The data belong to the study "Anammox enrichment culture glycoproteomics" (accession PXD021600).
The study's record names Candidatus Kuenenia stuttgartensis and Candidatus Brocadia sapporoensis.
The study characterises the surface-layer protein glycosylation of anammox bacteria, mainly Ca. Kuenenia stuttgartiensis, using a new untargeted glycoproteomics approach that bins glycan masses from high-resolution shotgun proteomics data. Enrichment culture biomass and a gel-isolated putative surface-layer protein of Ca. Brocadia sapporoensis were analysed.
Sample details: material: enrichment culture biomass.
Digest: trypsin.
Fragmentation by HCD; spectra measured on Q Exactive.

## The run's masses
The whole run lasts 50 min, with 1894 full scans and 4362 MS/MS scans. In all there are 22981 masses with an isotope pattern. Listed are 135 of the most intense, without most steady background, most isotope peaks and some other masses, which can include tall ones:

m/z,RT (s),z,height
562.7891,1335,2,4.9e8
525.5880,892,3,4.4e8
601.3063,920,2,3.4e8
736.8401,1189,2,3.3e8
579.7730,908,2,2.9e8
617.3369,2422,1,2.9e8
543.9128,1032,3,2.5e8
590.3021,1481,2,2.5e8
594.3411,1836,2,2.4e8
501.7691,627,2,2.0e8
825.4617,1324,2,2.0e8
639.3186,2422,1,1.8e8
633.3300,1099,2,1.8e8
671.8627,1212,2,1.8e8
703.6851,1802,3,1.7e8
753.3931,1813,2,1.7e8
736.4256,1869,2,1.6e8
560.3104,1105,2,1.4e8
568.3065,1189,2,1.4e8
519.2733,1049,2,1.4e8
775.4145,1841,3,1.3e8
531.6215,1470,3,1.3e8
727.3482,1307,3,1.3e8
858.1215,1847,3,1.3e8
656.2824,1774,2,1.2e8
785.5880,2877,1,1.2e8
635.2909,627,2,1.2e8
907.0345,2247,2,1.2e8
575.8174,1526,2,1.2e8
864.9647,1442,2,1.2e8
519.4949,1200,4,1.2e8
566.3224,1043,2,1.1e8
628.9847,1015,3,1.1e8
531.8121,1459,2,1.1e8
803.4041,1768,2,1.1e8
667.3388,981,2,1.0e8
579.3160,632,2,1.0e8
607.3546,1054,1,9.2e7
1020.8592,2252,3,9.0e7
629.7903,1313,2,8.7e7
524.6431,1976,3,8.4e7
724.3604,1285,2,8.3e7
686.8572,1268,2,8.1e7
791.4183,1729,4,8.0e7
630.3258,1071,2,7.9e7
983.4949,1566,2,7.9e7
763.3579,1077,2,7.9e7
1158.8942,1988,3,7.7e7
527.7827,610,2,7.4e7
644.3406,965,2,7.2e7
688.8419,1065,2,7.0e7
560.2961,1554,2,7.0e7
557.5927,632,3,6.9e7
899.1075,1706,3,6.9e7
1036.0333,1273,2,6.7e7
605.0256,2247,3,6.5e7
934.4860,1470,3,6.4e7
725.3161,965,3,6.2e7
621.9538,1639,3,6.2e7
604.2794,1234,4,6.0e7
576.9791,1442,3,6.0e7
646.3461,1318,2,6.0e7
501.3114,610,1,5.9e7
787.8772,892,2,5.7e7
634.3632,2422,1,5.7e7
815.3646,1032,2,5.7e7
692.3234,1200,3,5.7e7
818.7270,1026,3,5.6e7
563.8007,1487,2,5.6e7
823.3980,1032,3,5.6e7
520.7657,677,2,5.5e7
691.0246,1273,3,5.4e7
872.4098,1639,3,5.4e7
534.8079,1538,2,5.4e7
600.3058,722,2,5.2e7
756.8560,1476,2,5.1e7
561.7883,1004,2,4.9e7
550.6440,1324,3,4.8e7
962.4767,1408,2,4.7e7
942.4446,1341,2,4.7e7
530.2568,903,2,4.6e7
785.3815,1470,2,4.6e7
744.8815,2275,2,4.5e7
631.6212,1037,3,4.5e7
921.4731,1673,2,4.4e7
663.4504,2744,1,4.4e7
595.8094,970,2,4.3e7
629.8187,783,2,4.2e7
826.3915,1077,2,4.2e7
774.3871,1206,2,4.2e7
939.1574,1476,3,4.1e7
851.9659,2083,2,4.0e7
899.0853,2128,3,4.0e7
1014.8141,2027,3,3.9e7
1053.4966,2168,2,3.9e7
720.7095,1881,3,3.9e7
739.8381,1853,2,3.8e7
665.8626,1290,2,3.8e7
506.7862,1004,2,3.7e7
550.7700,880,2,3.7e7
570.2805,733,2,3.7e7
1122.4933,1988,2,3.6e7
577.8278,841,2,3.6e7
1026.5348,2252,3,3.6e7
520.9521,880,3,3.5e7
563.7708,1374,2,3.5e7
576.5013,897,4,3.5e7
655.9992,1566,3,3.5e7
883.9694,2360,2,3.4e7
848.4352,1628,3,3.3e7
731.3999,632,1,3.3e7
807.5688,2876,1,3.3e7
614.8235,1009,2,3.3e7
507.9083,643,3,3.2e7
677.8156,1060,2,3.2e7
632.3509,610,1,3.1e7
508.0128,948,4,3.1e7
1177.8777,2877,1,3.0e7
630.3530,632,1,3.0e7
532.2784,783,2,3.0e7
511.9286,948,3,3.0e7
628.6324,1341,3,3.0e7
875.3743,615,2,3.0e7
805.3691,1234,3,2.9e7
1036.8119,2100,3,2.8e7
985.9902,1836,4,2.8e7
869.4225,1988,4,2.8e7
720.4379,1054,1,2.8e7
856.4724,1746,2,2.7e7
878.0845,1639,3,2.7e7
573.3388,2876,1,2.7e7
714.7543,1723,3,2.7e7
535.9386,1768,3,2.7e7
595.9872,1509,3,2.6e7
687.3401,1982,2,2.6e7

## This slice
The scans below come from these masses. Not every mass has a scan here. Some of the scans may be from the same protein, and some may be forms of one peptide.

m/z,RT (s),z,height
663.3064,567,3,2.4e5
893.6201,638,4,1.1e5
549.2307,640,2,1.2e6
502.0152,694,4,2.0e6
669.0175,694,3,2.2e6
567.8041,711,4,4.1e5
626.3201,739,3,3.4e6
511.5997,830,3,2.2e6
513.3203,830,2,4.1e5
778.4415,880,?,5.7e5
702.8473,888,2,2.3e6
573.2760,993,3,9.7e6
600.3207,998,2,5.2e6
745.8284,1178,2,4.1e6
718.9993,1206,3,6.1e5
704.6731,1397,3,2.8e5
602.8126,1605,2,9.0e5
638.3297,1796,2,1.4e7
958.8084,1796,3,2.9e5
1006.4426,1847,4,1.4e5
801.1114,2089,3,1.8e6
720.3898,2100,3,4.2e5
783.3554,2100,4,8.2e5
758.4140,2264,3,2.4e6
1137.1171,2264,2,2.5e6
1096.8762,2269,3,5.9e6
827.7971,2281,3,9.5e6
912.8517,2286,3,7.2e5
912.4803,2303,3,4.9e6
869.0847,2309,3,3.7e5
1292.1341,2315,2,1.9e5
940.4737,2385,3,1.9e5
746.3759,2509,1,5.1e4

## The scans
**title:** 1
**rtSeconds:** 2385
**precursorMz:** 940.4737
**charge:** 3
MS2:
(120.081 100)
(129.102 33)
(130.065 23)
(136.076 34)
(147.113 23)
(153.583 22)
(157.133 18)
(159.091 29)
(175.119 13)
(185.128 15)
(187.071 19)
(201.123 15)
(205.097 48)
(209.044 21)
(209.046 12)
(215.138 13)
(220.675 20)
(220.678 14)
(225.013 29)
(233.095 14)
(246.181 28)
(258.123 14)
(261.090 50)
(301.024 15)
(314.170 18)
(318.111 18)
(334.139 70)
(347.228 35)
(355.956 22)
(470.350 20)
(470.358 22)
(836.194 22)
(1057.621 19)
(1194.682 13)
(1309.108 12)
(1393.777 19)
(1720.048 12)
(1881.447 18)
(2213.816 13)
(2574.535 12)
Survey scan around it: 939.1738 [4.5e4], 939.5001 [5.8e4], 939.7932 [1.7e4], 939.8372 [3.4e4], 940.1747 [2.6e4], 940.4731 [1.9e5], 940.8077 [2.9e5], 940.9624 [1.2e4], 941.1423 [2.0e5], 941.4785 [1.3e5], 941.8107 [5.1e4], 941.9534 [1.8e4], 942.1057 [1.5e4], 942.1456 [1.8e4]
Top candidate: FGEMEVWALEAYGAAHNLQELLTVK
Match confidence: 90%
Also possible: none close
From: DNA-directed RNA polymerase subunit beta (rpoB, Q1Q128, Kuenenia stuttgartiensis)
Fragment assignments: y1+ = 147.11; y2+ = 246.18; y3+ = 347.23; y9+ = 1057.62; y10+ = 1194.68; y13+ = 1393.78; b2+ = 205.10; b3+ = 334.14; y1-H2O+ = 129.10; internal-AL-CO = 157.13; internal-AL = 185.13; internal-GE = 187.07; internal-TV = 201.12; internal-LT = 215.14; internal-EM-CO = 233.10; internal-WA = 258.12; internal-EM = 261.09; internal-ALE = 314.17; internal-GEM = 318.11; Imm-F = 120.08; Imm-Y = 136.08; Imm-W = 159.09

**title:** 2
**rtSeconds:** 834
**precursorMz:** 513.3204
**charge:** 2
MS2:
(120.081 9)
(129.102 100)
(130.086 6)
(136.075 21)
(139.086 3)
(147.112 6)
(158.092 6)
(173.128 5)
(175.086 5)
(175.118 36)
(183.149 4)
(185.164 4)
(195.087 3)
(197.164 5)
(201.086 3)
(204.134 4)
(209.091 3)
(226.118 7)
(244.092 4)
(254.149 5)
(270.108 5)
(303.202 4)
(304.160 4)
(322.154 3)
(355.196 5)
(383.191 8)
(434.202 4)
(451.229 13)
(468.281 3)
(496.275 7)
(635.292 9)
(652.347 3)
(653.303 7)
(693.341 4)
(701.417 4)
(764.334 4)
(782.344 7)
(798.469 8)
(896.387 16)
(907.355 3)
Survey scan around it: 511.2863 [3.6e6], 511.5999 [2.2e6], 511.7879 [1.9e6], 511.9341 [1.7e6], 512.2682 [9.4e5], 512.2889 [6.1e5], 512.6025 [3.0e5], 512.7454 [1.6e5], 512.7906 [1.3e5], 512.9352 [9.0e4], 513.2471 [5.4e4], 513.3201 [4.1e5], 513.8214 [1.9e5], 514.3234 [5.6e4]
Top candidate: VKPGDILVGK
Match confidence: 90%
Also possible: none close
From: DNA-directed RNA polymerase subunit beta (rpoB, Q1Q128, Kuenenia stuttgartiensis)
Fragment assignments: y1+ = 147.11; y2+ = 204.13; y3+ = 303.20; y7+ = 701.42; y8+ = 798.47; y1-H2O+ = 129.10; y1-NH3+ = 130.09

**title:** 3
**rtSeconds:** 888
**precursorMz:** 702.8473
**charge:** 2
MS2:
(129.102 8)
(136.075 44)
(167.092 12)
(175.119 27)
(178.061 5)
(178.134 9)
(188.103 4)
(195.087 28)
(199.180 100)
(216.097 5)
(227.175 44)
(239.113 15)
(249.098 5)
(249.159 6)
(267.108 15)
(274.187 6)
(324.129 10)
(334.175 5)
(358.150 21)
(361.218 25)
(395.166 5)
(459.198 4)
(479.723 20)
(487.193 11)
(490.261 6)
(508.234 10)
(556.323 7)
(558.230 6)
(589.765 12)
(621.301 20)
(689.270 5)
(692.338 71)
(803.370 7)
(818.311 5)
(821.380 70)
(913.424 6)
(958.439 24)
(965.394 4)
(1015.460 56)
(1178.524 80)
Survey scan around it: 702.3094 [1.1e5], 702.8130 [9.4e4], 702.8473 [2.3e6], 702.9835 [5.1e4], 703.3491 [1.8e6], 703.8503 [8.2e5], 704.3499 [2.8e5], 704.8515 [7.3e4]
Top candidate: IIYGHEAMESVR
Match confidence: 99%
Also possible: none close
From: Chaperonin GroEL (groEL, Q1PZK4, Kuenenia stuttgartiensis)
Fragment assignments: y1+ = 175.12; y2+ = 274.19; y3+ = 361.22; y4+ = 490.26; y5+ = 621.30; y6+ = 692.34; y7+ = 821.38; y8+ = 958.44; y8++ = 479.72; y9+ = 1015.46; y9++ = 508.23; y10+ = 1178.52; y10++ = 589.77; b2+ = 227.18; y7-H2O+ = 803.37; a2+ = 199.18; internal-GH-CO = 167.09; internal-GH = 195.09; internal-HE-CO = 239.11; internal-HE-H2O = 249.10; internal-HE = 267.11; internal-GHE = 324.13; internal-IYG = 334.18; internal-YGH = 358.15; internal-GHEA = 395.17; internal-YGHE = 487.19; Imm-Y = 136.08

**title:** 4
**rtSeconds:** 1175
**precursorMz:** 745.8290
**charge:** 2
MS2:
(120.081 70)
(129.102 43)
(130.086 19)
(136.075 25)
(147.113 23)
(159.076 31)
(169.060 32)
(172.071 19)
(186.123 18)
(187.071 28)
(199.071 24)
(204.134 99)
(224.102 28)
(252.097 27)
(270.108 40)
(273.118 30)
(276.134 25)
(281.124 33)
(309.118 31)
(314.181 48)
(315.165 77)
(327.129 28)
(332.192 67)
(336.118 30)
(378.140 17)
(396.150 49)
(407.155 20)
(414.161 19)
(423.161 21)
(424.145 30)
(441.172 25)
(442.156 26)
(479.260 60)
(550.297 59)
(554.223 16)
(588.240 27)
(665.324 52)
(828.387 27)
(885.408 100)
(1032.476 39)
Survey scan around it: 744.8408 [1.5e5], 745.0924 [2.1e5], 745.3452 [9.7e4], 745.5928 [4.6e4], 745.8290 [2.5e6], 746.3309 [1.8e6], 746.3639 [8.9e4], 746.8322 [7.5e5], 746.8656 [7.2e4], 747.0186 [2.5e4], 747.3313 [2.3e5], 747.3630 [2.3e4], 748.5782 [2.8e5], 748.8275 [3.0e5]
Top candidate: EGTGNFGYDAFQGK
Match confidence: 99%
Also possible: none close
From: Chaperonin GroEL (groEL, Q1PZK4, Kuenenia stuttgartiensis)
Fragment assignments: y1+ = 147.11; y2+ = 204.13; y3+ = 332.19; y4+ = 479.26; y5+ = 550.30; y6+ = 665.32; y7+ = 828.39; y8+ = 885.41; y9+ = 1032.48; b2+ = 187.07; y1-H2O+ = 129.10; y1-NH3+ = 130.09; y2-H2O+ = 186.12; y3-H2O+ = 314.18; y3-NH3+ = 315.17; b2-H2O+ = 169.06; b3-H2O+ = 270.11; b4-H2O+ = 327.13; b5-H2O+ = 441.17; b5-NH3+ = 442.16; b6-H2O+ = 588.24; a2+ = 159.08; internal-GN = 172.07; internal-TGN = 273.12; internal-FQ = 276.13; internal-GYD = 336.12; internal-GYDA = 407.16; Imm-F = 120.08; Imm-Y = 136.08

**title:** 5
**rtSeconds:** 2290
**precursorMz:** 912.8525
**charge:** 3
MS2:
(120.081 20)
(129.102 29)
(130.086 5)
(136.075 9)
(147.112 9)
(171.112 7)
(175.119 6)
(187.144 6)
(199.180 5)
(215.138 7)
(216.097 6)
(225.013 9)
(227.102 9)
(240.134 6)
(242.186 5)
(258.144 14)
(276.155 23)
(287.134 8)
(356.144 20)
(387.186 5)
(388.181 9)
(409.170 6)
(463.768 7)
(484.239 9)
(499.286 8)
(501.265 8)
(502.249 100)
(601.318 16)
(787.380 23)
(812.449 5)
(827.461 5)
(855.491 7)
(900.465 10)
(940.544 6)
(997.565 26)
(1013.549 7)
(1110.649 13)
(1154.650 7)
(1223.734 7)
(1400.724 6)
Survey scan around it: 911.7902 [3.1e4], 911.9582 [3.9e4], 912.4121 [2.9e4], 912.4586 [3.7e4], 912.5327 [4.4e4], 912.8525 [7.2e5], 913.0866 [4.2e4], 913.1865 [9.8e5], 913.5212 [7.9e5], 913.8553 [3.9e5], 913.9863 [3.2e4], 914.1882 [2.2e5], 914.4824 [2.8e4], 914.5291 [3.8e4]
Top candidate: VALKN[Deamidated]GASIAALLLTTNAIIGEVPEEK
Match confidence: 90%
Also possible: none close
From: Chaperonin GroEL (groEL, Q1PZK4, Kuenenia stuttgartiensis)
Fragment assignments: y1+ = 147.11; y2+ = 276.16; y4+ = 502.25; y5+ = 601.32; y7+ = 787.38; y8+ = 900.47; y9+ = 1013.55; y13+ = 1400.72; b2+ = 171.11; b9+ = 855.49; b10++ = 463.77; b11+ = 997.57; b11++ = 499.29; b12+ = 1110.65; b13+ = 1223.73; y1-H2O+ = 129.10; y1-NH3+ = 130.09; y2-H2O+ = 258.14; y3-H2O+ = 387.19; y4-H2O+ = 484.24; internal-LT-CO = 187.14; internal-LT = 215.14; internal-TN = 216.10; internal-PE = 227.10; internal-LK = 242.19; internal-TNA = 287.13; internal-PEE = 356.14; internal-TTNA = 388.18

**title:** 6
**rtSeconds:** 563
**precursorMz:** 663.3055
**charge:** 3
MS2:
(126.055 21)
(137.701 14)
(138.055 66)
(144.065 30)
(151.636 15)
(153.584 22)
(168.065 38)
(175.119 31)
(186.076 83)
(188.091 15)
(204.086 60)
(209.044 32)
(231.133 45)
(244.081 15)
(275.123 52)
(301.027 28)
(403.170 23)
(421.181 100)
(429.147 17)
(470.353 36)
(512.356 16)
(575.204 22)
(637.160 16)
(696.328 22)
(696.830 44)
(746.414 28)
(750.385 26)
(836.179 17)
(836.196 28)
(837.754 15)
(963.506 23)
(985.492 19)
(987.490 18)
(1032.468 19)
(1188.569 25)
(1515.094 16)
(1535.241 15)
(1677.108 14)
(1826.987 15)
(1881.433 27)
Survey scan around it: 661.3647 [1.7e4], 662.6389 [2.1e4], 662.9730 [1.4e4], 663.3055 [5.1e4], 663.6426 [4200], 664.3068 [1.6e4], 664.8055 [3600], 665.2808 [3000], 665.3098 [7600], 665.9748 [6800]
Top candidate: no peptide assigned

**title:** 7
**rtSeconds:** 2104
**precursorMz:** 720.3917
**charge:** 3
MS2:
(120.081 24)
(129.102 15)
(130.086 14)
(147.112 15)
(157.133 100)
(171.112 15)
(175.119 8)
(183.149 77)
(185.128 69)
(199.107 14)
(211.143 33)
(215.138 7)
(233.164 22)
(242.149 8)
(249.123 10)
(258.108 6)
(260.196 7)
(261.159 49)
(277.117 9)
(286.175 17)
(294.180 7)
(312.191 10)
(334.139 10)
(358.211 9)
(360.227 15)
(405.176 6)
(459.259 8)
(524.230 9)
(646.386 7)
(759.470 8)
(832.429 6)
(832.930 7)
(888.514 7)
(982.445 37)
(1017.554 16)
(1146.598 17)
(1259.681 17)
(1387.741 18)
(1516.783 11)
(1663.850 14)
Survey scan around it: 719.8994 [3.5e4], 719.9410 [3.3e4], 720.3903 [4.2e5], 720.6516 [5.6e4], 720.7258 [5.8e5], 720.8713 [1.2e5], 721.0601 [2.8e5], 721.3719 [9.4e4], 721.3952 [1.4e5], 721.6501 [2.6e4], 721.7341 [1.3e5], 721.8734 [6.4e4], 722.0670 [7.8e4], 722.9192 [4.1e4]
Top candidate: AITPIFEGALEEEIRETLK
Match confidence: 99%
Also possible: none close
From: DNA-directed RNA polymerase subunit beta (rpoB, Q1Q128, Kuenenia stuttgartiensis)
Fragment assignments: y1+ = 147.11; y2+ = 260.20; y5+ = 646.39; y6+ = 759.47; y7+ = 888.51; y8+ = 1017.55; y9+ = 1146.60; y10+ = 1259.68; y12+ = 1387.74; y13+ = 1516.78; y14+ = 1663.85; y14++ = 832.43; b2+ = 185.13; b3+ = 286.18; y1-H2O+ = 129.10; y1-NH3+ = 130.09; a2+ = 157.13; internal-TP-CO = 171.11; internal-PI-CO = 183.15; internal-TP = 199.11; internal-PI = 211.14; internal-IT = 215.14; internal-IF-CO = 233.16; internal-GAL = 242.15; internal-FE-CO = 249.12; internal-EGA = 258.11; internal-IF = 261.16; internal-FE = 277.12; internal-ITP-H2O = 294.18; internal-ITP = 312.19; internal-FEG = 334.14; internal-PIF = 358.21; internal-FEGA = 405.18; internal-TPIF = 459.26; Imm-F = 120.08; y14++ 13C = 832.93

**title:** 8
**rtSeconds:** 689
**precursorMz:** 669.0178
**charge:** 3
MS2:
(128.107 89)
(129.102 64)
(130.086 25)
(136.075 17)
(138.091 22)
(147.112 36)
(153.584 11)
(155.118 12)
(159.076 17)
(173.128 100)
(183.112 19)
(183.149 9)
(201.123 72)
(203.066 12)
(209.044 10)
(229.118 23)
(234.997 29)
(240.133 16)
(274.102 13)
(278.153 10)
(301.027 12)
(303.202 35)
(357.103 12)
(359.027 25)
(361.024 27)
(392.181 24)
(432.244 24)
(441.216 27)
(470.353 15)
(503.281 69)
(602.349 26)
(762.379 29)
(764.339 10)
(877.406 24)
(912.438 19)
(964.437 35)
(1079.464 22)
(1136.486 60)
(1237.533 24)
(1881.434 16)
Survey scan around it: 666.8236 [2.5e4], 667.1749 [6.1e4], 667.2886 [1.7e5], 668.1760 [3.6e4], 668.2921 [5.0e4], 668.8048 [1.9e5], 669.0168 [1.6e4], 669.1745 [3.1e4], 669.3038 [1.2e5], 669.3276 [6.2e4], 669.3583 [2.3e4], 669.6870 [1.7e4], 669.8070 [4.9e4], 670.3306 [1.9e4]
Top candidate: KVVIDKENTTITEGGGDTK
Match confidence: 60%
Also possible: none close
From: Chaperonin GroEL (groEL, Q1PZK4, Kuenenia stuttgartiensis), if the peptide is right
Fragment assignments: y1+ = 147.11; y8+ = 764.34; y1-H2O+ = 129.10; y1-NH3+ = 130.09; b3-H2O++ = 155.12

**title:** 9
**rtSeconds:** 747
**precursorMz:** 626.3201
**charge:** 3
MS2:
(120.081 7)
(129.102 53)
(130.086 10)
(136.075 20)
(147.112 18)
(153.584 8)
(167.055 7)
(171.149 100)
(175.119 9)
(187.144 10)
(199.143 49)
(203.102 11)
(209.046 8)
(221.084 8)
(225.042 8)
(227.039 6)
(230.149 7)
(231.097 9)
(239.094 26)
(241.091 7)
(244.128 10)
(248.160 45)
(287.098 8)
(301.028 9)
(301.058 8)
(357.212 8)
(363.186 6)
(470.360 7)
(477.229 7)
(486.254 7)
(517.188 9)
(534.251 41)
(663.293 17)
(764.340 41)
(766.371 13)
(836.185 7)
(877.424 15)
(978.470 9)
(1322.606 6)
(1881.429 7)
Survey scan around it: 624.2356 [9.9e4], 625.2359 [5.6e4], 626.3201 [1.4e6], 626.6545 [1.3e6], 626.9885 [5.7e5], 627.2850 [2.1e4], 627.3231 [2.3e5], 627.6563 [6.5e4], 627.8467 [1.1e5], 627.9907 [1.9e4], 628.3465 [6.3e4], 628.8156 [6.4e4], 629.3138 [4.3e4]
Top candidate: VVIDKENTTITEGGGDTK
Match confidence: 99%
Also possible: none close
From: Chaperonin GroEL (groEL, Q1PZK4, Kuenenia stuttgartiensis)
Fragment assignments: y1+ = 147.11; y2+ = 248.16; y3+ = 363.19; y5+ = 477.23; y6+ = 534.25; y7+ = 663.29; y8+ = 764.34; y9+ = 877.42; y10+ = 978.47; y13+ = 1322.61; b2+ = 199.14; y1-H2O+ = 129.10; y1-NH3+ = 130.09; y2-H2O+ = 230.15; a2+ = 171.15; internal-TT = 203.10; internal-TE = 231.10; internal-DK = 244.13; internal-GGGD = 287.10; internal-IDK = 357.21; internal-IDKE = 486.25

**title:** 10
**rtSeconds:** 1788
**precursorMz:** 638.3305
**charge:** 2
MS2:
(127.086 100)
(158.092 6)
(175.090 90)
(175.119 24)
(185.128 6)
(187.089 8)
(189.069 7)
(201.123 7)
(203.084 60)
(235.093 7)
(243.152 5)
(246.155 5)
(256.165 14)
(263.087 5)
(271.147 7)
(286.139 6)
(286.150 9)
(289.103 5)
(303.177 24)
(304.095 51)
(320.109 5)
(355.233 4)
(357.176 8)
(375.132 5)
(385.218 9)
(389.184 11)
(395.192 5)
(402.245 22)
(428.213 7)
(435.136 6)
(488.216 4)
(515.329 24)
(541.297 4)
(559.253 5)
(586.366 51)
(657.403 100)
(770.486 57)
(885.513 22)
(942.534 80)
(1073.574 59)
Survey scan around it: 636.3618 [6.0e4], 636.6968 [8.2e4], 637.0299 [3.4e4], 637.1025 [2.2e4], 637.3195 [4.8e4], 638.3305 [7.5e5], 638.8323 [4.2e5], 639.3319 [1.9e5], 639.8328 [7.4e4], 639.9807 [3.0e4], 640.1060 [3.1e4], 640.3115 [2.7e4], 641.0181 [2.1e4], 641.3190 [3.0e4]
Top candidate: AMMGDIAALVGAR
Match confidence: 99%
Also possible: none close
From: Chaperonin GroEL (groEL, Q1PZK4, Kuenenia stuttgartiensis)
Fragment assignments: y1+ = 175.12; y2+ = 246.16; y3+ = 303.18; y4+ = 402.25; y5+ = 515.33; y6+ = 586.37; y7+ = 657.40; y8+ = 770.49; y9+ = 885.51; y10+ = 942.53; y11+ = 1073.57; b2+ = 203.08; y1-NH3+ = 158.09; y3-NH3+ = 286.15; y4-NH3+ = 385.22; a2+ = 175.09; internal-IA = 185.13; internal-MG = 189.07; internal-MM-CO = 235.09; internal-IAA = 256.17; internal-MM = 263.09; internal-GDI = 286.14; internal-MGD = 304.10; internal-MMG = 320.11; internal-AALV = 355.23; internal-GDIA = 357.18; internal-MMGD = 435.14

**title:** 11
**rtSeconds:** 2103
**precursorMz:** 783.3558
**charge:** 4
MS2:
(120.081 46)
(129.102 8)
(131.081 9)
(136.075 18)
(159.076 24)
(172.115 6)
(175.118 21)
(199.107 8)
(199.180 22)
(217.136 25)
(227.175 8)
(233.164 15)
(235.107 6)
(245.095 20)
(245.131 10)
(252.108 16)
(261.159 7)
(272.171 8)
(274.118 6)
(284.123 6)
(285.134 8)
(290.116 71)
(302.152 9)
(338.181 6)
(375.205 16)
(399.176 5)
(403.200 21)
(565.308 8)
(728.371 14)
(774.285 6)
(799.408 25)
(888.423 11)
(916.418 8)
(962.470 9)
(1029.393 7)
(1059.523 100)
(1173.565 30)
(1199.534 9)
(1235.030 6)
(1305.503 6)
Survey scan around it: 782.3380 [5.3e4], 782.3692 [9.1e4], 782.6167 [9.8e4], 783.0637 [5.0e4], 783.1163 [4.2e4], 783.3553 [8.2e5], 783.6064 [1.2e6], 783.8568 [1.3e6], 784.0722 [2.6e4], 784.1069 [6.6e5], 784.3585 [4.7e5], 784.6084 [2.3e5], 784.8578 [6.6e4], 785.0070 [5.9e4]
Top candidate: no confident match

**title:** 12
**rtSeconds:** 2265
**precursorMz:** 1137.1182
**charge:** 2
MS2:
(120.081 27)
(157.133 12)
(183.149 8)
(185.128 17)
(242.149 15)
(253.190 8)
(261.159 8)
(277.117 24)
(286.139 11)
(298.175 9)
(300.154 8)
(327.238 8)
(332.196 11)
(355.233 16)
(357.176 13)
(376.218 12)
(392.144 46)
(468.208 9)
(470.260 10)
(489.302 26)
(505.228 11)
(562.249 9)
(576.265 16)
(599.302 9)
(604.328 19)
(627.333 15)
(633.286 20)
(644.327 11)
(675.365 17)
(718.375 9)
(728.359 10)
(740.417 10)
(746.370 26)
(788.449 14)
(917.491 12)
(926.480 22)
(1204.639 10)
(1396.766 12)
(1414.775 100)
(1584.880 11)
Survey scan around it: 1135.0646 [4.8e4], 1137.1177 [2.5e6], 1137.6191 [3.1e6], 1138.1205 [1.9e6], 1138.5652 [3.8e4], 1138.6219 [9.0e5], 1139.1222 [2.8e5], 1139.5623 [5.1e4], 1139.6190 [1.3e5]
Top candidate: AIFEDLGIPLSSIELADLGTAK
Match confidence: 99%
Also possible: none close
From: Chaperonin GroEL (groEL, Q1PZK4, Kuenenia stuttgartiensis)
Fragment assignments: y4+ = 376.22; y5+ = 489.30; y6+ = 604.33; y7+ = 675.37; y8+ = 788.45; y9+ = 917.49; y12+ = 1204.64; y14+ = 1414.78; y16+ = 1584.88; b2+ = 185.13; b3+ = 332.20; b5+ = 576.27; b7+ = 746.37; y14-H2O+ = 1396.77; b7-H2O+ = 728.36; a2+ = 157.13; a7+ = 718.38; internal-IF = 261.16; internal-FE = 277.12; internal-DLG = 286.14; internal-PLS = 298.18; internal-LAD = 300.15; internal-ADLG = 357.18; internal-FED = 392.14; internal-IFED = 505.23; internal-PLSSIE = 627.33; Imm-F = 120.08

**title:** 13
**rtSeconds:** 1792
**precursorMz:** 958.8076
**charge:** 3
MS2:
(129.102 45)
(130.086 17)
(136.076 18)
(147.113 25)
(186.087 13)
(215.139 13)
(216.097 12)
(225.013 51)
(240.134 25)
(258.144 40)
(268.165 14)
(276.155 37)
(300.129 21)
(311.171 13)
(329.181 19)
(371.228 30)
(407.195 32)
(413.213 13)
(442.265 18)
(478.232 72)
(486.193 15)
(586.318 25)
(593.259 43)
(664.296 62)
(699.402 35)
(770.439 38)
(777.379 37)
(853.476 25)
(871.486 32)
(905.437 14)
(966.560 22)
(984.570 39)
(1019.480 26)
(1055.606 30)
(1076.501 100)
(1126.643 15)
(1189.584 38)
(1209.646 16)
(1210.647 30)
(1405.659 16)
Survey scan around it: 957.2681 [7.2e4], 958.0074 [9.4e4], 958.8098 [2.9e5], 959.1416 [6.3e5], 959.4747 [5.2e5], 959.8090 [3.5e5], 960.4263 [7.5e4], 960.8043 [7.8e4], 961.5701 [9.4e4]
Top candidate: KEISQIATIAANNDSEIGNQIADAMEK
Match confidence: 99%
Also possible: none close
From: Chaperonin GroEL (groEL, Q1PZK4, Kuenenia stuttgartiensis)
Fragment assignments: y1+ = 147.11; y2+ = 276.16; y3+ = 407.20; y4+ = 478.23; y5+ = 593.26; y6+ = 664.30; y7+ = 777.38; y8+ = 905.44; y9+ = 1019.48; y10+ = 1076.50; y11+ = 1189.58; y13+ = 1405.66; b2+ = 258.14; b3+ = 371.23; b5+ = 586.32; b6+ = 699.40; b7+ = 770.44; b8+ = 871.49; b9+ = 984.57; b10+ = 1055.61; b11+ = 1126.64; y1-H2O+ = 129.10; y1-NH3+ = 130.09; b2-H2O+ = 240.13; b8-H2O+ = 853.48; b9-H2O+ = 966.56; internal-AN = 186.09; internal-TI = 215.14; internal-SQ = 216.10; internal-ANN = 300.13; internal-ISQ-H2O = 311.17; internal-ISQ = 329.18; internal-IGNQ = 413.21; internal-ISQI = 442.27

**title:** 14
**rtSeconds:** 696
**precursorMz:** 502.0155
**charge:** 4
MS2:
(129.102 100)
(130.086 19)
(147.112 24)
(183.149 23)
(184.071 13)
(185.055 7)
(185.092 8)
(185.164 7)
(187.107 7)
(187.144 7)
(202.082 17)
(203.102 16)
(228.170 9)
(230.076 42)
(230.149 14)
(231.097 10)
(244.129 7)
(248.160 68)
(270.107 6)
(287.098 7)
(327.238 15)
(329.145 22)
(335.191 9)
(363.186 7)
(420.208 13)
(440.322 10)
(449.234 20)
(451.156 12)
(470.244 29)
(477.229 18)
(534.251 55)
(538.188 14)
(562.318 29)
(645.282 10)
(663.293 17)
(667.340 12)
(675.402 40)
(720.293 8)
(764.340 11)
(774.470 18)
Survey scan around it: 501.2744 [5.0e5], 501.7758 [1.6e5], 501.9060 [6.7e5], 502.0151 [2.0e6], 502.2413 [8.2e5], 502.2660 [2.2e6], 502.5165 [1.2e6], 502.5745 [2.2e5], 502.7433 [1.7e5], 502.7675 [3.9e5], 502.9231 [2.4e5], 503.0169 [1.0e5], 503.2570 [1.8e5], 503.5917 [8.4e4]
Compared with scan 9, this peptide measures about 128.09 Da heavier. Recurring here: scan 9's y1+, y2+, y3+, y5+, y6+, y7+ and y8+. Moved by the same mass: that scan's b2+ to 327.24 (b3+ here).
Top candidate: KVVIDKENTTITEGGGDTK
Match confidence: 99%
Also possible: none close
From: Chaperonin GroEL (groEL, Q1PZK4, Kuenenia stuttgartiensis)
Fragment assignments: y1+ = 147.11; y2+ = 248.16; y3+ = 363.19; y4+ = 420.21; y5+ = 477.23; y6+ = 534.25; y7+ = 663.29; y8+ = 764.34; b2+ = 228.17; b3+ = 327.24; b4+ = 440.32; y1-H2O+ = 129.10; y1-NH3+ = 130.09; y2-H2O+ = 230.15; y7-H2O+ = 645.28; internal-GGD = 230.08; internal-GGGD = 287.10

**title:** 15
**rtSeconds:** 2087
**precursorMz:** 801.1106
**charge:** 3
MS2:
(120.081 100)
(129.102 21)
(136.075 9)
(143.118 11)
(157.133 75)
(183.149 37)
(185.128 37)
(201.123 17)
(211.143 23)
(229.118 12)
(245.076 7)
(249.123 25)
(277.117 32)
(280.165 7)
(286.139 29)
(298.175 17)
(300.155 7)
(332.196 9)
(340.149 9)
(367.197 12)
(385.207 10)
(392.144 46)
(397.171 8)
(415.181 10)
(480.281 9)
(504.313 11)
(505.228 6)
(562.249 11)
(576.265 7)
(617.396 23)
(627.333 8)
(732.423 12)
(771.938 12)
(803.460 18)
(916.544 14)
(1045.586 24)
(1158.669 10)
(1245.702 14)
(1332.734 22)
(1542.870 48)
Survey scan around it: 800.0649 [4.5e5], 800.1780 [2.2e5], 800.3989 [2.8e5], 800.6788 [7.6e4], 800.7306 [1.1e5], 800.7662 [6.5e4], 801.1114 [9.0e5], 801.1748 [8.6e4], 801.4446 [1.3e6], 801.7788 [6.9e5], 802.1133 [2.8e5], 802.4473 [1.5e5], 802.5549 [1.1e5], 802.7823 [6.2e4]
Relative to scan 12, the neutral mass is about 128.09 Da heavier. The peaks in common include scan 12's b2+, b3+ and b5+. Moved by the same mass: scan 12's y4+ to 504.31 (y5+ here), y5+ to 617.40 (y6+ here), y6+ to 732.42 (y7+ here), y7+ to 803.46 (y8+ here), y8+ to 916.54 (y9+ here).
Top candidate: AIFEDLGIPLSSIELADLGTAKK
Match confidence: 99%
Also possible: none close
From: Chaperonin GroEL (groEL, Q1PZK4, Kuenenia stuttgartiensis)
Fragment assignments: y5+ = 504.31; y6+ = 617.40; y7+ = 732.42; y8+ = 803.46; y9+ = 916.54; y10+ = 1045.59; y11+ = 1158.67; y12+ = 1245.70; y13+ = 1332.73; y15+ = 1542.87; y15++ = 771.94; b2+ = 185.13; b3+ = 332.20; b5+ = 576.27; y1-H2O+ = 129.10; a2+ = 157.13; internal-IP-CO = 183.15; internal-LS = 201.12; internal-IP = 211.14; internal-DL = 229.12; internal-ED = 245.08; internal-FE-CO = 249.12; internal-FE = 277.12; internal-PLS-H2O = 280.17; internal-DLG = 286.14; internal-PLS = 298.18; internal-LAD = 300.16; internal-PLSS = 385.21; internal-FED = 392.14; internal-EDLG = 415.18; internal-IFED = 505.23; internal-PLSSIE = 627.33; Imm-F = 120.08

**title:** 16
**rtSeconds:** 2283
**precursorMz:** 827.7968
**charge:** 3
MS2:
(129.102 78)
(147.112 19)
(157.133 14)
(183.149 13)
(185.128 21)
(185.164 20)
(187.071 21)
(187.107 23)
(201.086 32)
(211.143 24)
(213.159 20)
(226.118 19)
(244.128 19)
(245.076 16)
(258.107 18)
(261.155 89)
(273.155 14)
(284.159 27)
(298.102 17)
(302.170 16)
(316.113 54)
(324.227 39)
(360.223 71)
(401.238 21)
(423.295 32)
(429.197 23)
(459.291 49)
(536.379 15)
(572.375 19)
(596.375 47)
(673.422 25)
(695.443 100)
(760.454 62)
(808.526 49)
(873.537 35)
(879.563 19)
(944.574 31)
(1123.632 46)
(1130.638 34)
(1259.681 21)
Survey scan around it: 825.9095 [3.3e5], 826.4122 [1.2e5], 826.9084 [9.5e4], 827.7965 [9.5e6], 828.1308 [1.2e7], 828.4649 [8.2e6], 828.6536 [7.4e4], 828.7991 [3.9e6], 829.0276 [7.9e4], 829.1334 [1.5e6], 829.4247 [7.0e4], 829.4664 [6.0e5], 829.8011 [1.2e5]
Top candidate: SGKPLLVIAEDVEGEALSTLVVNK
Match confidence: 99%
Also possible: none close
From: Chaperonin GroEL (groEL, Q1PZK4, Kuenenia stuttgartiensis)
Fragment assignments: y1+ = 147.11; y2+ = 261.16; y3+ = 360.22; y4+ = 459.29; y5+ = 572.38; y6+ = 673.42; y7+ = 760.45; y8+ = 873.54; y9+ = 944.57; y11+ = 1130.64; y12+ = 1259.68; b3+ = 273.16; b6+ = 596.38; b7+ = 695.44; b8+ = 808.53; b9+ = 879.56; b11+ = 1123.63; y1-H2O+ = 129.10; y2-NH3+ = 244.13; internal-IA-CO = 157.13; internal-PL-CO = 183.15; internal-IA = 185.13; internal-LV-CO = 185.16; internal-EG = 187.07; internal-AE = 201.09; internal-PL = 211.14; internal-LV = 213.16; internal-ED = 245.08; internal-GEA = 258.11; internal-LST-H2O = 284.16; internal-AED-H2O = 298.10; internal-LST = 302.17; internal-AED = 316.11; internal-PLL = 324.23; internal-STLV = 401.24; internal-PLLV = 423.30; internal-IAED = 429.20; internal-PLLVI = 536.38

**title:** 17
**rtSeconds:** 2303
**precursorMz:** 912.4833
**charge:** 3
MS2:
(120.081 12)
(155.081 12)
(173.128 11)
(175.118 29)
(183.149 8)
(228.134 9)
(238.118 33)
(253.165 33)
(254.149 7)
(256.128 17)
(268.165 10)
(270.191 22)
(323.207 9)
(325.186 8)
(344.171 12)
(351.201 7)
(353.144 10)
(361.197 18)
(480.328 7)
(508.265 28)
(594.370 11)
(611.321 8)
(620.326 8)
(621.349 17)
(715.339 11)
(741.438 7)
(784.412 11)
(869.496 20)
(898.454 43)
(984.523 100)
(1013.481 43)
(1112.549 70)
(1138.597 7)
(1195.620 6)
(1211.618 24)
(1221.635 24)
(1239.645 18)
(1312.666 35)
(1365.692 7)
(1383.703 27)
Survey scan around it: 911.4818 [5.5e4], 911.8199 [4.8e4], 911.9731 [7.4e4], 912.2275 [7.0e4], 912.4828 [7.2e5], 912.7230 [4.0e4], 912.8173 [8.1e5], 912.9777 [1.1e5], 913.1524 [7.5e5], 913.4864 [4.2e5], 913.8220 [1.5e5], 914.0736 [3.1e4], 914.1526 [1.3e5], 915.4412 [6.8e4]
Top candidate: LRPINFQDPGTIATVVDNYLFWR
Match confidence: 99%
Also possible: none close
From: Hypothetical (Monoheme) protein (KsCSTR_07900, Q1PZE7, Kuenenia stuttgartiensis)
Fragment assignments: y1+ = 175.12; y2+ = 361.20; y3+ = 508.27; y4+ = 621.35; y5+ = 784.41; y6+ = 898.45; y7+ = 1013.48; y8+ = 1112.55; y9+ = 1211.62; y10+ = 1312.67; y11+ = 1383.70; b2+ = 270.19; b4+ = 480.33; b5+ = 594.37; b6+ = 741.44; b7+ = 869.50; b8+ = 984.52; b10+ = 1138.60; b11+ = 1239.65; b11++ = 620.33; y2-NH3+ = 344.17; y11-H2O+ = 1365.69; b2-NH3+ = 253.17; b11-H2O+ = 1221.64; b11-H2O++ = 611.32; internal-PG = 155.08; internal-IN = 228.13; internal-PGT-H2O = 238.12; internal-PGT = 256.13; internal-PIN = 325.19; internal-PINFQD = 715.34; Imm-F = 120.08

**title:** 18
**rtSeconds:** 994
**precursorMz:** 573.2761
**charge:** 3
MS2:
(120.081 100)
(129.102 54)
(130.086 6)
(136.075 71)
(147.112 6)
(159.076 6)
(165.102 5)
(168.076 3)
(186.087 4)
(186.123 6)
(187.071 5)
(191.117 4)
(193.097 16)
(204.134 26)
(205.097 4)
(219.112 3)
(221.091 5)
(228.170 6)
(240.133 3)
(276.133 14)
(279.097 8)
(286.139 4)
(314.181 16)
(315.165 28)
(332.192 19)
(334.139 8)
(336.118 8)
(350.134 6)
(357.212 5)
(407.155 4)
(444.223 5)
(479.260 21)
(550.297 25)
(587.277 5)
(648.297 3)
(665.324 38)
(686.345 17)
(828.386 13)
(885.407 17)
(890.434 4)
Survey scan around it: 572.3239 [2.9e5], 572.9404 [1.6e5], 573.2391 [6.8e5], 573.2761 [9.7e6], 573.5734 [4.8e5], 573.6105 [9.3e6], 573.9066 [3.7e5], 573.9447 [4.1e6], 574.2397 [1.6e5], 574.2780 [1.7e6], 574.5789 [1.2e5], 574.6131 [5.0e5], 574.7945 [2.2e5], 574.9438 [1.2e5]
Relative to scan 4, the neutral mass is about 227.16 Da heavier. The peaks in common include scan 4's y1+, y2+, y3+, y4+, y5+, y6+, y7+ and y8+.
Top candidate: VKEGTGNFGYDAFQGK
Match confidence: 99%
Also possible: none close
From: Chaperonin GroEL (groEL, Q1PZK4, Kuenenia stuttgartiensis)
Fragment assignments: y1+ = 147.11; y2+ = 204.13; y3+ = 332.19; y4+ = 479.26; y4++ = 240.13; y5+ = 550.30; y6+ = 665.32; y7+ = 828.39; y8+ = 885.41; b2+ = 228.17; b3+ = 357.21; b7+ = 686.35; b9+ = 890.43; y1-H2O+ = 129.10; y1-NH3+ = 130.09; y2-H2O+ = 186.12; y3-H2O+ = 314.18; y3-NH3+ = 315.17; y6-NH3+ = 648.30; internal-GT = 159.08; internal-QG = 186.09; internal-EG = 187.07; internal-AF-CO = 191.12; internal-GY-CO = 193.10; internal-FG = 205.10; internal-AF = 219.11; internal-GY = 221.09; internal-FQ = 276.13; internal-YD = 279.10; internal-DAF = 334.14; internal-GYD = 336.12; internal-YDA = 350.13; internal-GYDA = 407.16; Imm-F = 120.08; Imm-Y = 136.08

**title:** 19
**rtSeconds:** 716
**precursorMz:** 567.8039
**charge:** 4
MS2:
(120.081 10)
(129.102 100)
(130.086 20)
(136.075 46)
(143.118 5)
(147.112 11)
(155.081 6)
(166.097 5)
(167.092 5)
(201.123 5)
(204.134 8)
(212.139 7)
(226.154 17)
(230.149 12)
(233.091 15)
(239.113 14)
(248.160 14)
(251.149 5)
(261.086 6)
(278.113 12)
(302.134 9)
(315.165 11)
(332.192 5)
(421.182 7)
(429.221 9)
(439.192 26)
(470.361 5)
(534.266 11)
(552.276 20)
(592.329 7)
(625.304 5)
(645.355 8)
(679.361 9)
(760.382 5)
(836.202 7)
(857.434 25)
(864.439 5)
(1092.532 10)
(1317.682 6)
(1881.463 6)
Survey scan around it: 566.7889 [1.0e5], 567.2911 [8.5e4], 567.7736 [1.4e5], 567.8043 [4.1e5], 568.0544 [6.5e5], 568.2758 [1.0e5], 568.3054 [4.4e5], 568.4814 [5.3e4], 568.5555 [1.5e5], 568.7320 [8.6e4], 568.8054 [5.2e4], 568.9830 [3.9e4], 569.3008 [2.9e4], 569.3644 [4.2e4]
Top candidate: HTEAILGTKPKPMGQSGSTVTK
Match confidence: 90%
Also possible: none close
From: Putative succinyl-diaminopimelate desuccinylase (dapE, Q1Q1P1, Kuenenia stuttgartiensis)
Fragment assignments: y1+ = 147.11; y2+ = 248.16; y6+ = 592.33; y7+ = 679.36; y9+ = 864.44; y11+ = 1092.53; y13+ = 1317.68; b2+ = 239.11; b4+ = 439.19; b5+ = 552.28; y1-H2O+ = 129.10; y1-NH3+ = 130.09; y2-H2O+ = 230.15; b4-H2O+ = 421.18; b5-H2O+ = 534.27; internal-TEA = 302.13

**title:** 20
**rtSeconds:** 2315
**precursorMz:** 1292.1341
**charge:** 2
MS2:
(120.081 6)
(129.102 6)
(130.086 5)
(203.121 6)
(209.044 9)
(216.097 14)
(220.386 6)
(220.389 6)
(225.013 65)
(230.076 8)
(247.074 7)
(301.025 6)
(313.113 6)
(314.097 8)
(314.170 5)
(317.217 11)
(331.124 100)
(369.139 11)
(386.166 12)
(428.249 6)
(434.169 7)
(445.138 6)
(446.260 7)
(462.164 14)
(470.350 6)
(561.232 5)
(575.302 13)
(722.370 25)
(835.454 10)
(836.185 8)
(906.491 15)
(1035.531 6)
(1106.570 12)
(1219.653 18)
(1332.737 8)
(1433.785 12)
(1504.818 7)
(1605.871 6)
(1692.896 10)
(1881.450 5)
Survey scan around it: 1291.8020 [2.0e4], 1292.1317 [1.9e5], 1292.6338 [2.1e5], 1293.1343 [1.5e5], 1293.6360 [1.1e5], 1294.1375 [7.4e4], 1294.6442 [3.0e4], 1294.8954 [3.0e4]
Top candidate: TNDMVGDGTSTATILAEAIFEEGLK
Match confidence: 75%
Also possible: TNDMVGDGTSTATLLAEAIFEEGLK (15%)
The I/L forms fit the peaks equally well.
From: Chaperonin GroEL (groEL, Q1PZK4, Kuenenia stuttgartiensis)
Fragment assignments under the best match: y3+ = 317.22; y4+ = 446.26; y5+ = 575.30; y6+ = 722.37; y7+ = 835.45; y8+ = 906.49; y9+ = 1035.53; y10+ = 1106.57; y11+ = 1219.65; y12+ = 1332.74; y13+ = 1433.79; y14+ = 1504.82; y15+ = 1605.87; y16+ = 1692.90; b2+ = 216.10; b3+ = 331.12; b4+ = 462.16; b5+ = 561.23; y1-H2O+ = 129.10; y1-NH3+ = 130.09; y4-H2O+ = 428.25; b3-H2O+ = 313.11; b3-NH3+ = 314.10; b4-NH3+ = 445.14; a4+ = 434.17; internal-ND = 230.08; internal-DM = 247.07; internal-LAE = 314.17; Imm-F = 120.08

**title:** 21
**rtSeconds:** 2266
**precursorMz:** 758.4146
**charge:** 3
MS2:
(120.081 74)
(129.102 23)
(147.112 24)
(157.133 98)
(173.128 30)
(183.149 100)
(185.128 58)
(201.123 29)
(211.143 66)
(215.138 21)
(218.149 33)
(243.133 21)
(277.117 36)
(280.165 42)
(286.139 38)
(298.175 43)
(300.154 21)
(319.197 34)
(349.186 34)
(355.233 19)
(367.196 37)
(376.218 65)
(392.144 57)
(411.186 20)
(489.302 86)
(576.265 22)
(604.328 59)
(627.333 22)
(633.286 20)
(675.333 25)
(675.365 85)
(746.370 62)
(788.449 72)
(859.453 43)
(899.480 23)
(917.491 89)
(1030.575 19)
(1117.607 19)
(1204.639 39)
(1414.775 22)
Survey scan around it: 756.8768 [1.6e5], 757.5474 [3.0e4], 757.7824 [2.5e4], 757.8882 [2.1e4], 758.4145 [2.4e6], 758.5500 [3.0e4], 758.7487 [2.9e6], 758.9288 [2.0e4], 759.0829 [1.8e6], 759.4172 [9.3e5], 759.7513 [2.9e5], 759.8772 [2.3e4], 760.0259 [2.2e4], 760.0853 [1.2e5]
Same neutral mass as scan 12, in a different charge state and at about the same time. Shared peaks include scan 12's y4+, y5+, y6+, y7+, y8+, y9+, y12+ and y14+.
Top candidate: AIFEDLGIPLSSIELADLGTAK
Match confidence: 99%
Also possible: none close
From: Chaperonin GroEL (groEL, Q1PZK4, Kuenenia stuttgartiensis)
Fragment assignments: y1+ = 147.11; y2+ = 218.15; y3+ = 319.20; y4+ = 376.22; y5+ = 489.30; y6+ = 604.33; y7+ = 675.37; y8+ = 788.45; y9+ = 917.49; y10+ = 1030.58; y11+ = 1117.61; y12+ = 1204.64; y14+ = 1414.78; b2+ = 185.13; b5+ = 576.27; b7+ = 746.37; b8+ = 859.45; y1-H2O+ = 129.10; y2-NH3+ = 201.12; y9-H2O+ = 899.48; a2+ = 157.13; internal-IP-CO = 183.15; internal-IP = 211.14; internal-IE-CO = 215.14; internal-IE = 243.13; internal-FE = 277.12; internal-PLS-H2O = 280.17; internal-DLG = 286.14; internal-PLS = 298.18; internal-LAD = 300.15; internal-FED = 392.14; internal-PLSSIE = 627.33; Imm-F = 120.08

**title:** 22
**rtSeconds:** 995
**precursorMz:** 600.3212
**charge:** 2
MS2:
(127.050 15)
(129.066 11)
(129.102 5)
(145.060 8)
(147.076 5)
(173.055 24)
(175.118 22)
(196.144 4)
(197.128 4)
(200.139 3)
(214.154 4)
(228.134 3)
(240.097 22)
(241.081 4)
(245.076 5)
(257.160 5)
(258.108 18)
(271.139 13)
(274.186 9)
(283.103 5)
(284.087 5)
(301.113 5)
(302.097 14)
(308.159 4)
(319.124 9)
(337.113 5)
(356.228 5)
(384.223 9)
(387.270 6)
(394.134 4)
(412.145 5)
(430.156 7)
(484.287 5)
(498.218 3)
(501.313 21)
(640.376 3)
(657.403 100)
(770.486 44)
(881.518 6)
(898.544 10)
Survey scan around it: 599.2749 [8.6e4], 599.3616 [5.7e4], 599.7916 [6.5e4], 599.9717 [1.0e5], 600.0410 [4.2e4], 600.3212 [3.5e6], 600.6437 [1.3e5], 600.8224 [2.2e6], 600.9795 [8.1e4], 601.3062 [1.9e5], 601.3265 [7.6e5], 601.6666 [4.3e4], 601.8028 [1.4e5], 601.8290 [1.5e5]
Top candidate: GDEQIGVNIVR
Match confidence: 99%
Also possible: none close
From: Chaperonin GroEL (groEL, Q1PZK4, Kuenenia stuttgartiensis)
Fragment assignments: y1+ = 175.12; y2+ = 274.19; y3+ = 387.27; y4+ = 501.31; y6+ = 657.40; y7+ = 770.49; y8+ = 898.54; b2+ = 173.06; b3+ = 302.10; b4+ = 430.16; y2-NH3+ = 257.16; y4-NH3+ = 484.29; y6-NH3+ = 640.38; y8-NH3+ = 881.52; b3-H2O+ = 284.09; b4-H2O+ = 412.15; a2+ = 145.06; internal-NI-CO = 200.14; internal-NI = 228.13; internal-EQ-H2O = 240.10; internal-DE = 245.08; internal-EQ = 258.11; internal-GVN = 271.14; internal-IGVN = 384.22

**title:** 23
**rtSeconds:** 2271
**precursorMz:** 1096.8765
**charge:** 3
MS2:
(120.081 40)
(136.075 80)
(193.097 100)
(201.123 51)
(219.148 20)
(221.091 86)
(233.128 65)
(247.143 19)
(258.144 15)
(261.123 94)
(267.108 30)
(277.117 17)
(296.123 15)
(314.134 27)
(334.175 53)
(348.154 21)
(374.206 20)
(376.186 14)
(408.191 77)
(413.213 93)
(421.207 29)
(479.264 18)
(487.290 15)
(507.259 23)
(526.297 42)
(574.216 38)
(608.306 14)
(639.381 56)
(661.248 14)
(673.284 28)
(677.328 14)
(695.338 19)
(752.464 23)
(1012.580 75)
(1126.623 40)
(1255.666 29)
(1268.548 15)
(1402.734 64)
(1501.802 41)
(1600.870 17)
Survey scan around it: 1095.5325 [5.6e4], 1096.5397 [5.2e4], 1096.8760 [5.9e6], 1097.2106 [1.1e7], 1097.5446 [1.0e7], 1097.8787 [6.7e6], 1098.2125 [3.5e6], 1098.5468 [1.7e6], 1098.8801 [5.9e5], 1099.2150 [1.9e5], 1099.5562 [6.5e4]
Top candidate: GYLSPYFVTSPDTMEVVFENPYILIHEK
Match confidence: 90%
Also possible: none close
From: Chaperonin GroEL (groEL, Q1PZK4, Kuenenia stuttgartiensis)
Fragment assignments: y3+ = 413.21; y4+ = 526.30; y5+ = 639.38; y6+ = 752.46; y8+ = 1012.58; y9+ = 1126.62; y10+ = 1255.67; y11+ = 1402.73; y12+ = 1501.80; y13+ = 1600.87; b2+ = 221.09; b3+ = 334.18; b4+ = 421.21; y2-H2O+ = 258.14; a2+ = 193.10; internal-LS = 201.12; internal-FV-CO = 219.15; internal-PY-CO = 233.13; internal-FV = 247.14; internal-PY = 261.12; internal-HE = 267.11; internal-FE = 277.12; internal-PDT-H2O = 296.12; internal-PDT = 314.13; internal-SPY = 348.15; internal-PYI = 374.21; internal-VFE = 376.19; internal-PYF = 408.19; internal-PYIL = 487.29; internal-PYFV = 507.26; internal-PDTME = 574.22; internal-PYFVT = 608.31; internal-PDTMEV = 673.28; internal-PYFVTS = 695.34; Imm-F = 120.08; Imm-Y = 136.08

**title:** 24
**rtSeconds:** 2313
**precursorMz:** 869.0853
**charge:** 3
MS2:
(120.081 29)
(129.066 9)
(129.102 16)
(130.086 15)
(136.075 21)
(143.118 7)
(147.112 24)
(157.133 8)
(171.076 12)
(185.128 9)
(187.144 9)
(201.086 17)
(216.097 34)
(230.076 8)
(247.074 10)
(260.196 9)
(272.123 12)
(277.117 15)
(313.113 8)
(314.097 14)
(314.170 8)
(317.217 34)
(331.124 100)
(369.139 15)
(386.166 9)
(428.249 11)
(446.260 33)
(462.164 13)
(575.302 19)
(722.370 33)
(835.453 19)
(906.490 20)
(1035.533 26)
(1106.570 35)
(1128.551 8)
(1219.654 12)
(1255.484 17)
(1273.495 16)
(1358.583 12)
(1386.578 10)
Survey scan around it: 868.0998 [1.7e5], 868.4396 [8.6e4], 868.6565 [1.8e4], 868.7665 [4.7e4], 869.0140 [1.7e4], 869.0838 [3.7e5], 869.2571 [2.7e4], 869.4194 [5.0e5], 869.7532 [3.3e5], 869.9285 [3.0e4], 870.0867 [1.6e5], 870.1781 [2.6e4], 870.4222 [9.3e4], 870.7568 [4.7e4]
Top candidate: no peptide assigned

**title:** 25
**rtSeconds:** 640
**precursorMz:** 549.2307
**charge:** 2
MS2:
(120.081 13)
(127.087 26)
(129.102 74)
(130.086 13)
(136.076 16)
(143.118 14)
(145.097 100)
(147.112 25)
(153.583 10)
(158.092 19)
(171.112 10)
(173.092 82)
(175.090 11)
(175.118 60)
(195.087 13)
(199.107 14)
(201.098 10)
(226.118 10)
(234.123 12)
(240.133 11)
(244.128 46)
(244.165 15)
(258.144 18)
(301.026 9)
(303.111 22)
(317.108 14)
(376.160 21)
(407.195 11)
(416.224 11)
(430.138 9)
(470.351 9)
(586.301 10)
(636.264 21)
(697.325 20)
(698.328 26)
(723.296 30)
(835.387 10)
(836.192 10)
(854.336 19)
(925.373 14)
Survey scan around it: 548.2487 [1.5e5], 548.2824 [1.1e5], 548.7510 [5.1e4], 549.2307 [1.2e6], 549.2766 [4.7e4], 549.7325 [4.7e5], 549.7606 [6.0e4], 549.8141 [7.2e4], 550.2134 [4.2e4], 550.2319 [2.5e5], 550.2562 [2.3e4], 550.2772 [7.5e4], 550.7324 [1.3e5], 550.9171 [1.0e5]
Top candidate: TAAMSGGDMEK
Match confidence: 99%
Also possible: none close
From: DUF1858 domain-containing protein (KsCSTR_08870, Q1PZ66, Kuenenia stuttgartiensis)
Fragment assignments: y1+ = 147.11; y3+ = 407.20; y6+ = 636.26; y7+ = 723.30; y8+ = 854.34; y9+ = 925.37; b2+ = 173.09; b3+ = 244.13; y1-H2O+ = 129.10; y1-NH3+ = 130.09; y2-H2O+ = 258.14; b3-H2O+ = 226.12; a2+ = 145.10; internal-SGGD = 317.11

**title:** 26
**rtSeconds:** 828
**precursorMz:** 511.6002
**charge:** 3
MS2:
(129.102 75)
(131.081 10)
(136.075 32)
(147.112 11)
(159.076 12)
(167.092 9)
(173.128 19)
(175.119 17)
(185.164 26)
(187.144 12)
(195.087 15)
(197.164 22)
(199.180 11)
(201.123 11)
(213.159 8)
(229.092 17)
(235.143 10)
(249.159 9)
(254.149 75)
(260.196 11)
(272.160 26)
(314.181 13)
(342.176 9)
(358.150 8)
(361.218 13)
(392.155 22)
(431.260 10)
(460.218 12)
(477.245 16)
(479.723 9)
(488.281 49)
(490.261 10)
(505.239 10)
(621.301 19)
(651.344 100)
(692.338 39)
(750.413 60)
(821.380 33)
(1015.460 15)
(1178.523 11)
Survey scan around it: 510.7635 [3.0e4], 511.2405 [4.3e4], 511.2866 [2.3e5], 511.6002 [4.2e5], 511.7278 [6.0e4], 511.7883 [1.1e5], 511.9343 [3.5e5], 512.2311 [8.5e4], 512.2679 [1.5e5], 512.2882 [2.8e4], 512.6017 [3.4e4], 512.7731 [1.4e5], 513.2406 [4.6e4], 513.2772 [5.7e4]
Against scan 3, the neutral mass is about 128.10 Da heavier. Shared peaks include that scan's y3+, y4+, y5+, y6+, y7+, y8++, y9+ and y10+.
Top candidate: KIIYGHEAMESVR
Match confidence: 99%
Also possible: none close
From: Chaperonin GroEL (groEL, Q1PZK4, Kuenenia stuttgartiensis)
Fragment assignments: y1+ = 175.12; y3+ = 361.22; y4+ = 490.26; y5+ = 621.30; y6+ = 692.34; y7+ = 821.38; y8++ = 479.72; y9+ = 1015.46; y10+ = 1178.52; internal-YGH = 358.15; Imm-Y = 136.08

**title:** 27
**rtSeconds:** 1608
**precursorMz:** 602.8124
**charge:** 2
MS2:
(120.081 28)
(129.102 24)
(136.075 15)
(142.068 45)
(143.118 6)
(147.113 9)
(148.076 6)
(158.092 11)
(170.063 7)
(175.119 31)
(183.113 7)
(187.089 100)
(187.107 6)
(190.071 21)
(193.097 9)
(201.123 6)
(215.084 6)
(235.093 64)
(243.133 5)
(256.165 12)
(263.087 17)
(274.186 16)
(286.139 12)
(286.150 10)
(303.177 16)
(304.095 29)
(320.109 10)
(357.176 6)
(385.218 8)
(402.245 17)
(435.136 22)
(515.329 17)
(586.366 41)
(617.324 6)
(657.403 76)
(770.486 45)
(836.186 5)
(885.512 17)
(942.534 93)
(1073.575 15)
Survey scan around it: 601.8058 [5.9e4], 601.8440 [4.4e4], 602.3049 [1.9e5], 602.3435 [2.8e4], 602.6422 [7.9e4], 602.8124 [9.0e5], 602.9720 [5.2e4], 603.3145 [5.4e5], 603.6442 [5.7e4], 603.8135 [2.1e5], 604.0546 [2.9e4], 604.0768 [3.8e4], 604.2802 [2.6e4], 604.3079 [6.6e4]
Relative to scan 10, the neutral mass is about 71.04 Da lighter. Shared peaks include scan 10's y4+, y5+, y6+, y7+, y8+, y9+, y10+ and y11+.
Top candidate: MMGDIAALVGAR
Match confidence: 99%
Also possible: none close
From: Chaperonin GroEL (groEL, Q1PZK4, Kuenenia stuttgartiensis)
Fragment assignments: y1+ = 175.12; y3+ = 303.18; y4+ = 402.25; y5+ = 515.33; y6+ = 586.37; y7+ = 657.40; y8+ = 770.49; y9+ = 885.51; y10+ = 942.53; y11+ = 1073.58; b2+ = 263.09; b3+ = 320.11; b4+ = 435.14; y1-NH3+ = 158.09; y3-NH3+ = 286.15; y4-NH3+ = 385.22; a2+ = 235.09; internal-IAA = 256.17; internal-GDI = 286.14; internal-MGD = 304.10; internal-GDIA = 357.18

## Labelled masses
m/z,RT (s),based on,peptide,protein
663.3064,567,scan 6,unknown,-
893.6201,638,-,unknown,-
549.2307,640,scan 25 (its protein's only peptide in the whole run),TAAMSGGDMEK,DUF1858 domain-containing protein (Q1PZ66) (rests on one peptide)
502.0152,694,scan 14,KVVIDKENTTITEGGGDTK,groEL
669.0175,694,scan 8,KVVIDKENTTITEGGGDTK (uncertain),"groEL, if the peptide is right"
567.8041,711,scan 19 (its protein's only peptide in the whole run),HTEAILGTKPKPMGQSGSTVTK,dapE (rests on one peptide)
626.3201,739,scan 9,VVIDKENTTITEGGGDTK,groEL
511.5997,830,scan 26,KIIYGHEAMESVR,groEL
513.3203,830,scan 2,VKPGDILVGK,rpoB
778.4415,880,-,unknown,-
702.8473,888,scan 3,IIYGHEAMESVR,groEL
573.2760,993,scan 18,VKEGTGNFGYDAFQGK,groEL
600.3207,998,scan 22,GDEQIGVNIVR,groEL
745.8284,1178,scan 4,EGTGNFGYDAFQGK,groEL
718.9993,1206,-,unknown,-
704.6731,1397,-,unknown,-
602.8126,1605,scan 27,MMGDIAALVGAR,groEL
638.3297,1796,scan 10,AMMGDIAALVGAR,groEL
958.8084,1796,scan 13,KEISQIATIAANNDSEIGNQIADAMEK,groEL
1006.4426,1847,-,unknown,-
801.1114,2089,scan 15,AIFEDLGIPLSSIELADLGTAKK,groEL
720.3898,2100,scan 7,AITPIFEGALEEEIRETLK,rpoB
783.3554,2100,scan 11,unknown,-
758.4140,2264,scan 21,AIFEDLGIPLSSIELADLGTAK,groEL
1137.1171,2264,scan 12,AIFEDLGIPLSSIELADLGTAK,groEL
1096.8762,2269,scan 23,GYLSPYFVTSPDTMEVVFENPYILIHEK,groEL
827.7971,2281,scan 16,SGKPLLVIAEDVEGEALSTLVVNK,groEL
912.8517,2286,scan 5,VALKN[Deamidated]GASIAALLLTTNAIIGEVPEEK,groEL
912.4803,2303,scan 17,LRPINFQDPGTIATVVDNYLFWR,Hypothetical (Monoheme) protein (Q1PZE7)
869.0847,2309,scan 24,unknown,-
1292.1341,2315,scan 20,TNDMVGDGTSTATILAEAIFEEGLK (I or L uncertain),groEL
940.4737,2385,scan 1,FGEMEVWALEAYGAAHNLQELLTVK,rpoB
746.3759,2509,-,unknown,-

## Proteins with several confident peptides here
- Scans 1, 2 and 7: 3 peptides of DNA-directed RNA polymerase subunit beta (rpoB, Q1Q128, Kuenenia stuttgartiensis). These scans cover residues 798-807, 1063-1081 and 1151-1175 of its 1230 residues.
- Scans 3, 4, 5, 9, 10, 12, 13, 14, 15, 16, 18, 20, 21, 22, 23, 26 and 27: 16 peptides of Chaperonin GroEL (groEL, Q1PZK4, Kuenenia stuttgartiensis). These scans cover residues 5-17, 81-105, 142-168, 198-225, 243-266, 287-340, 433-443, 468-483 and 501-527 of its 537 residues. Scan 8 may belong here too.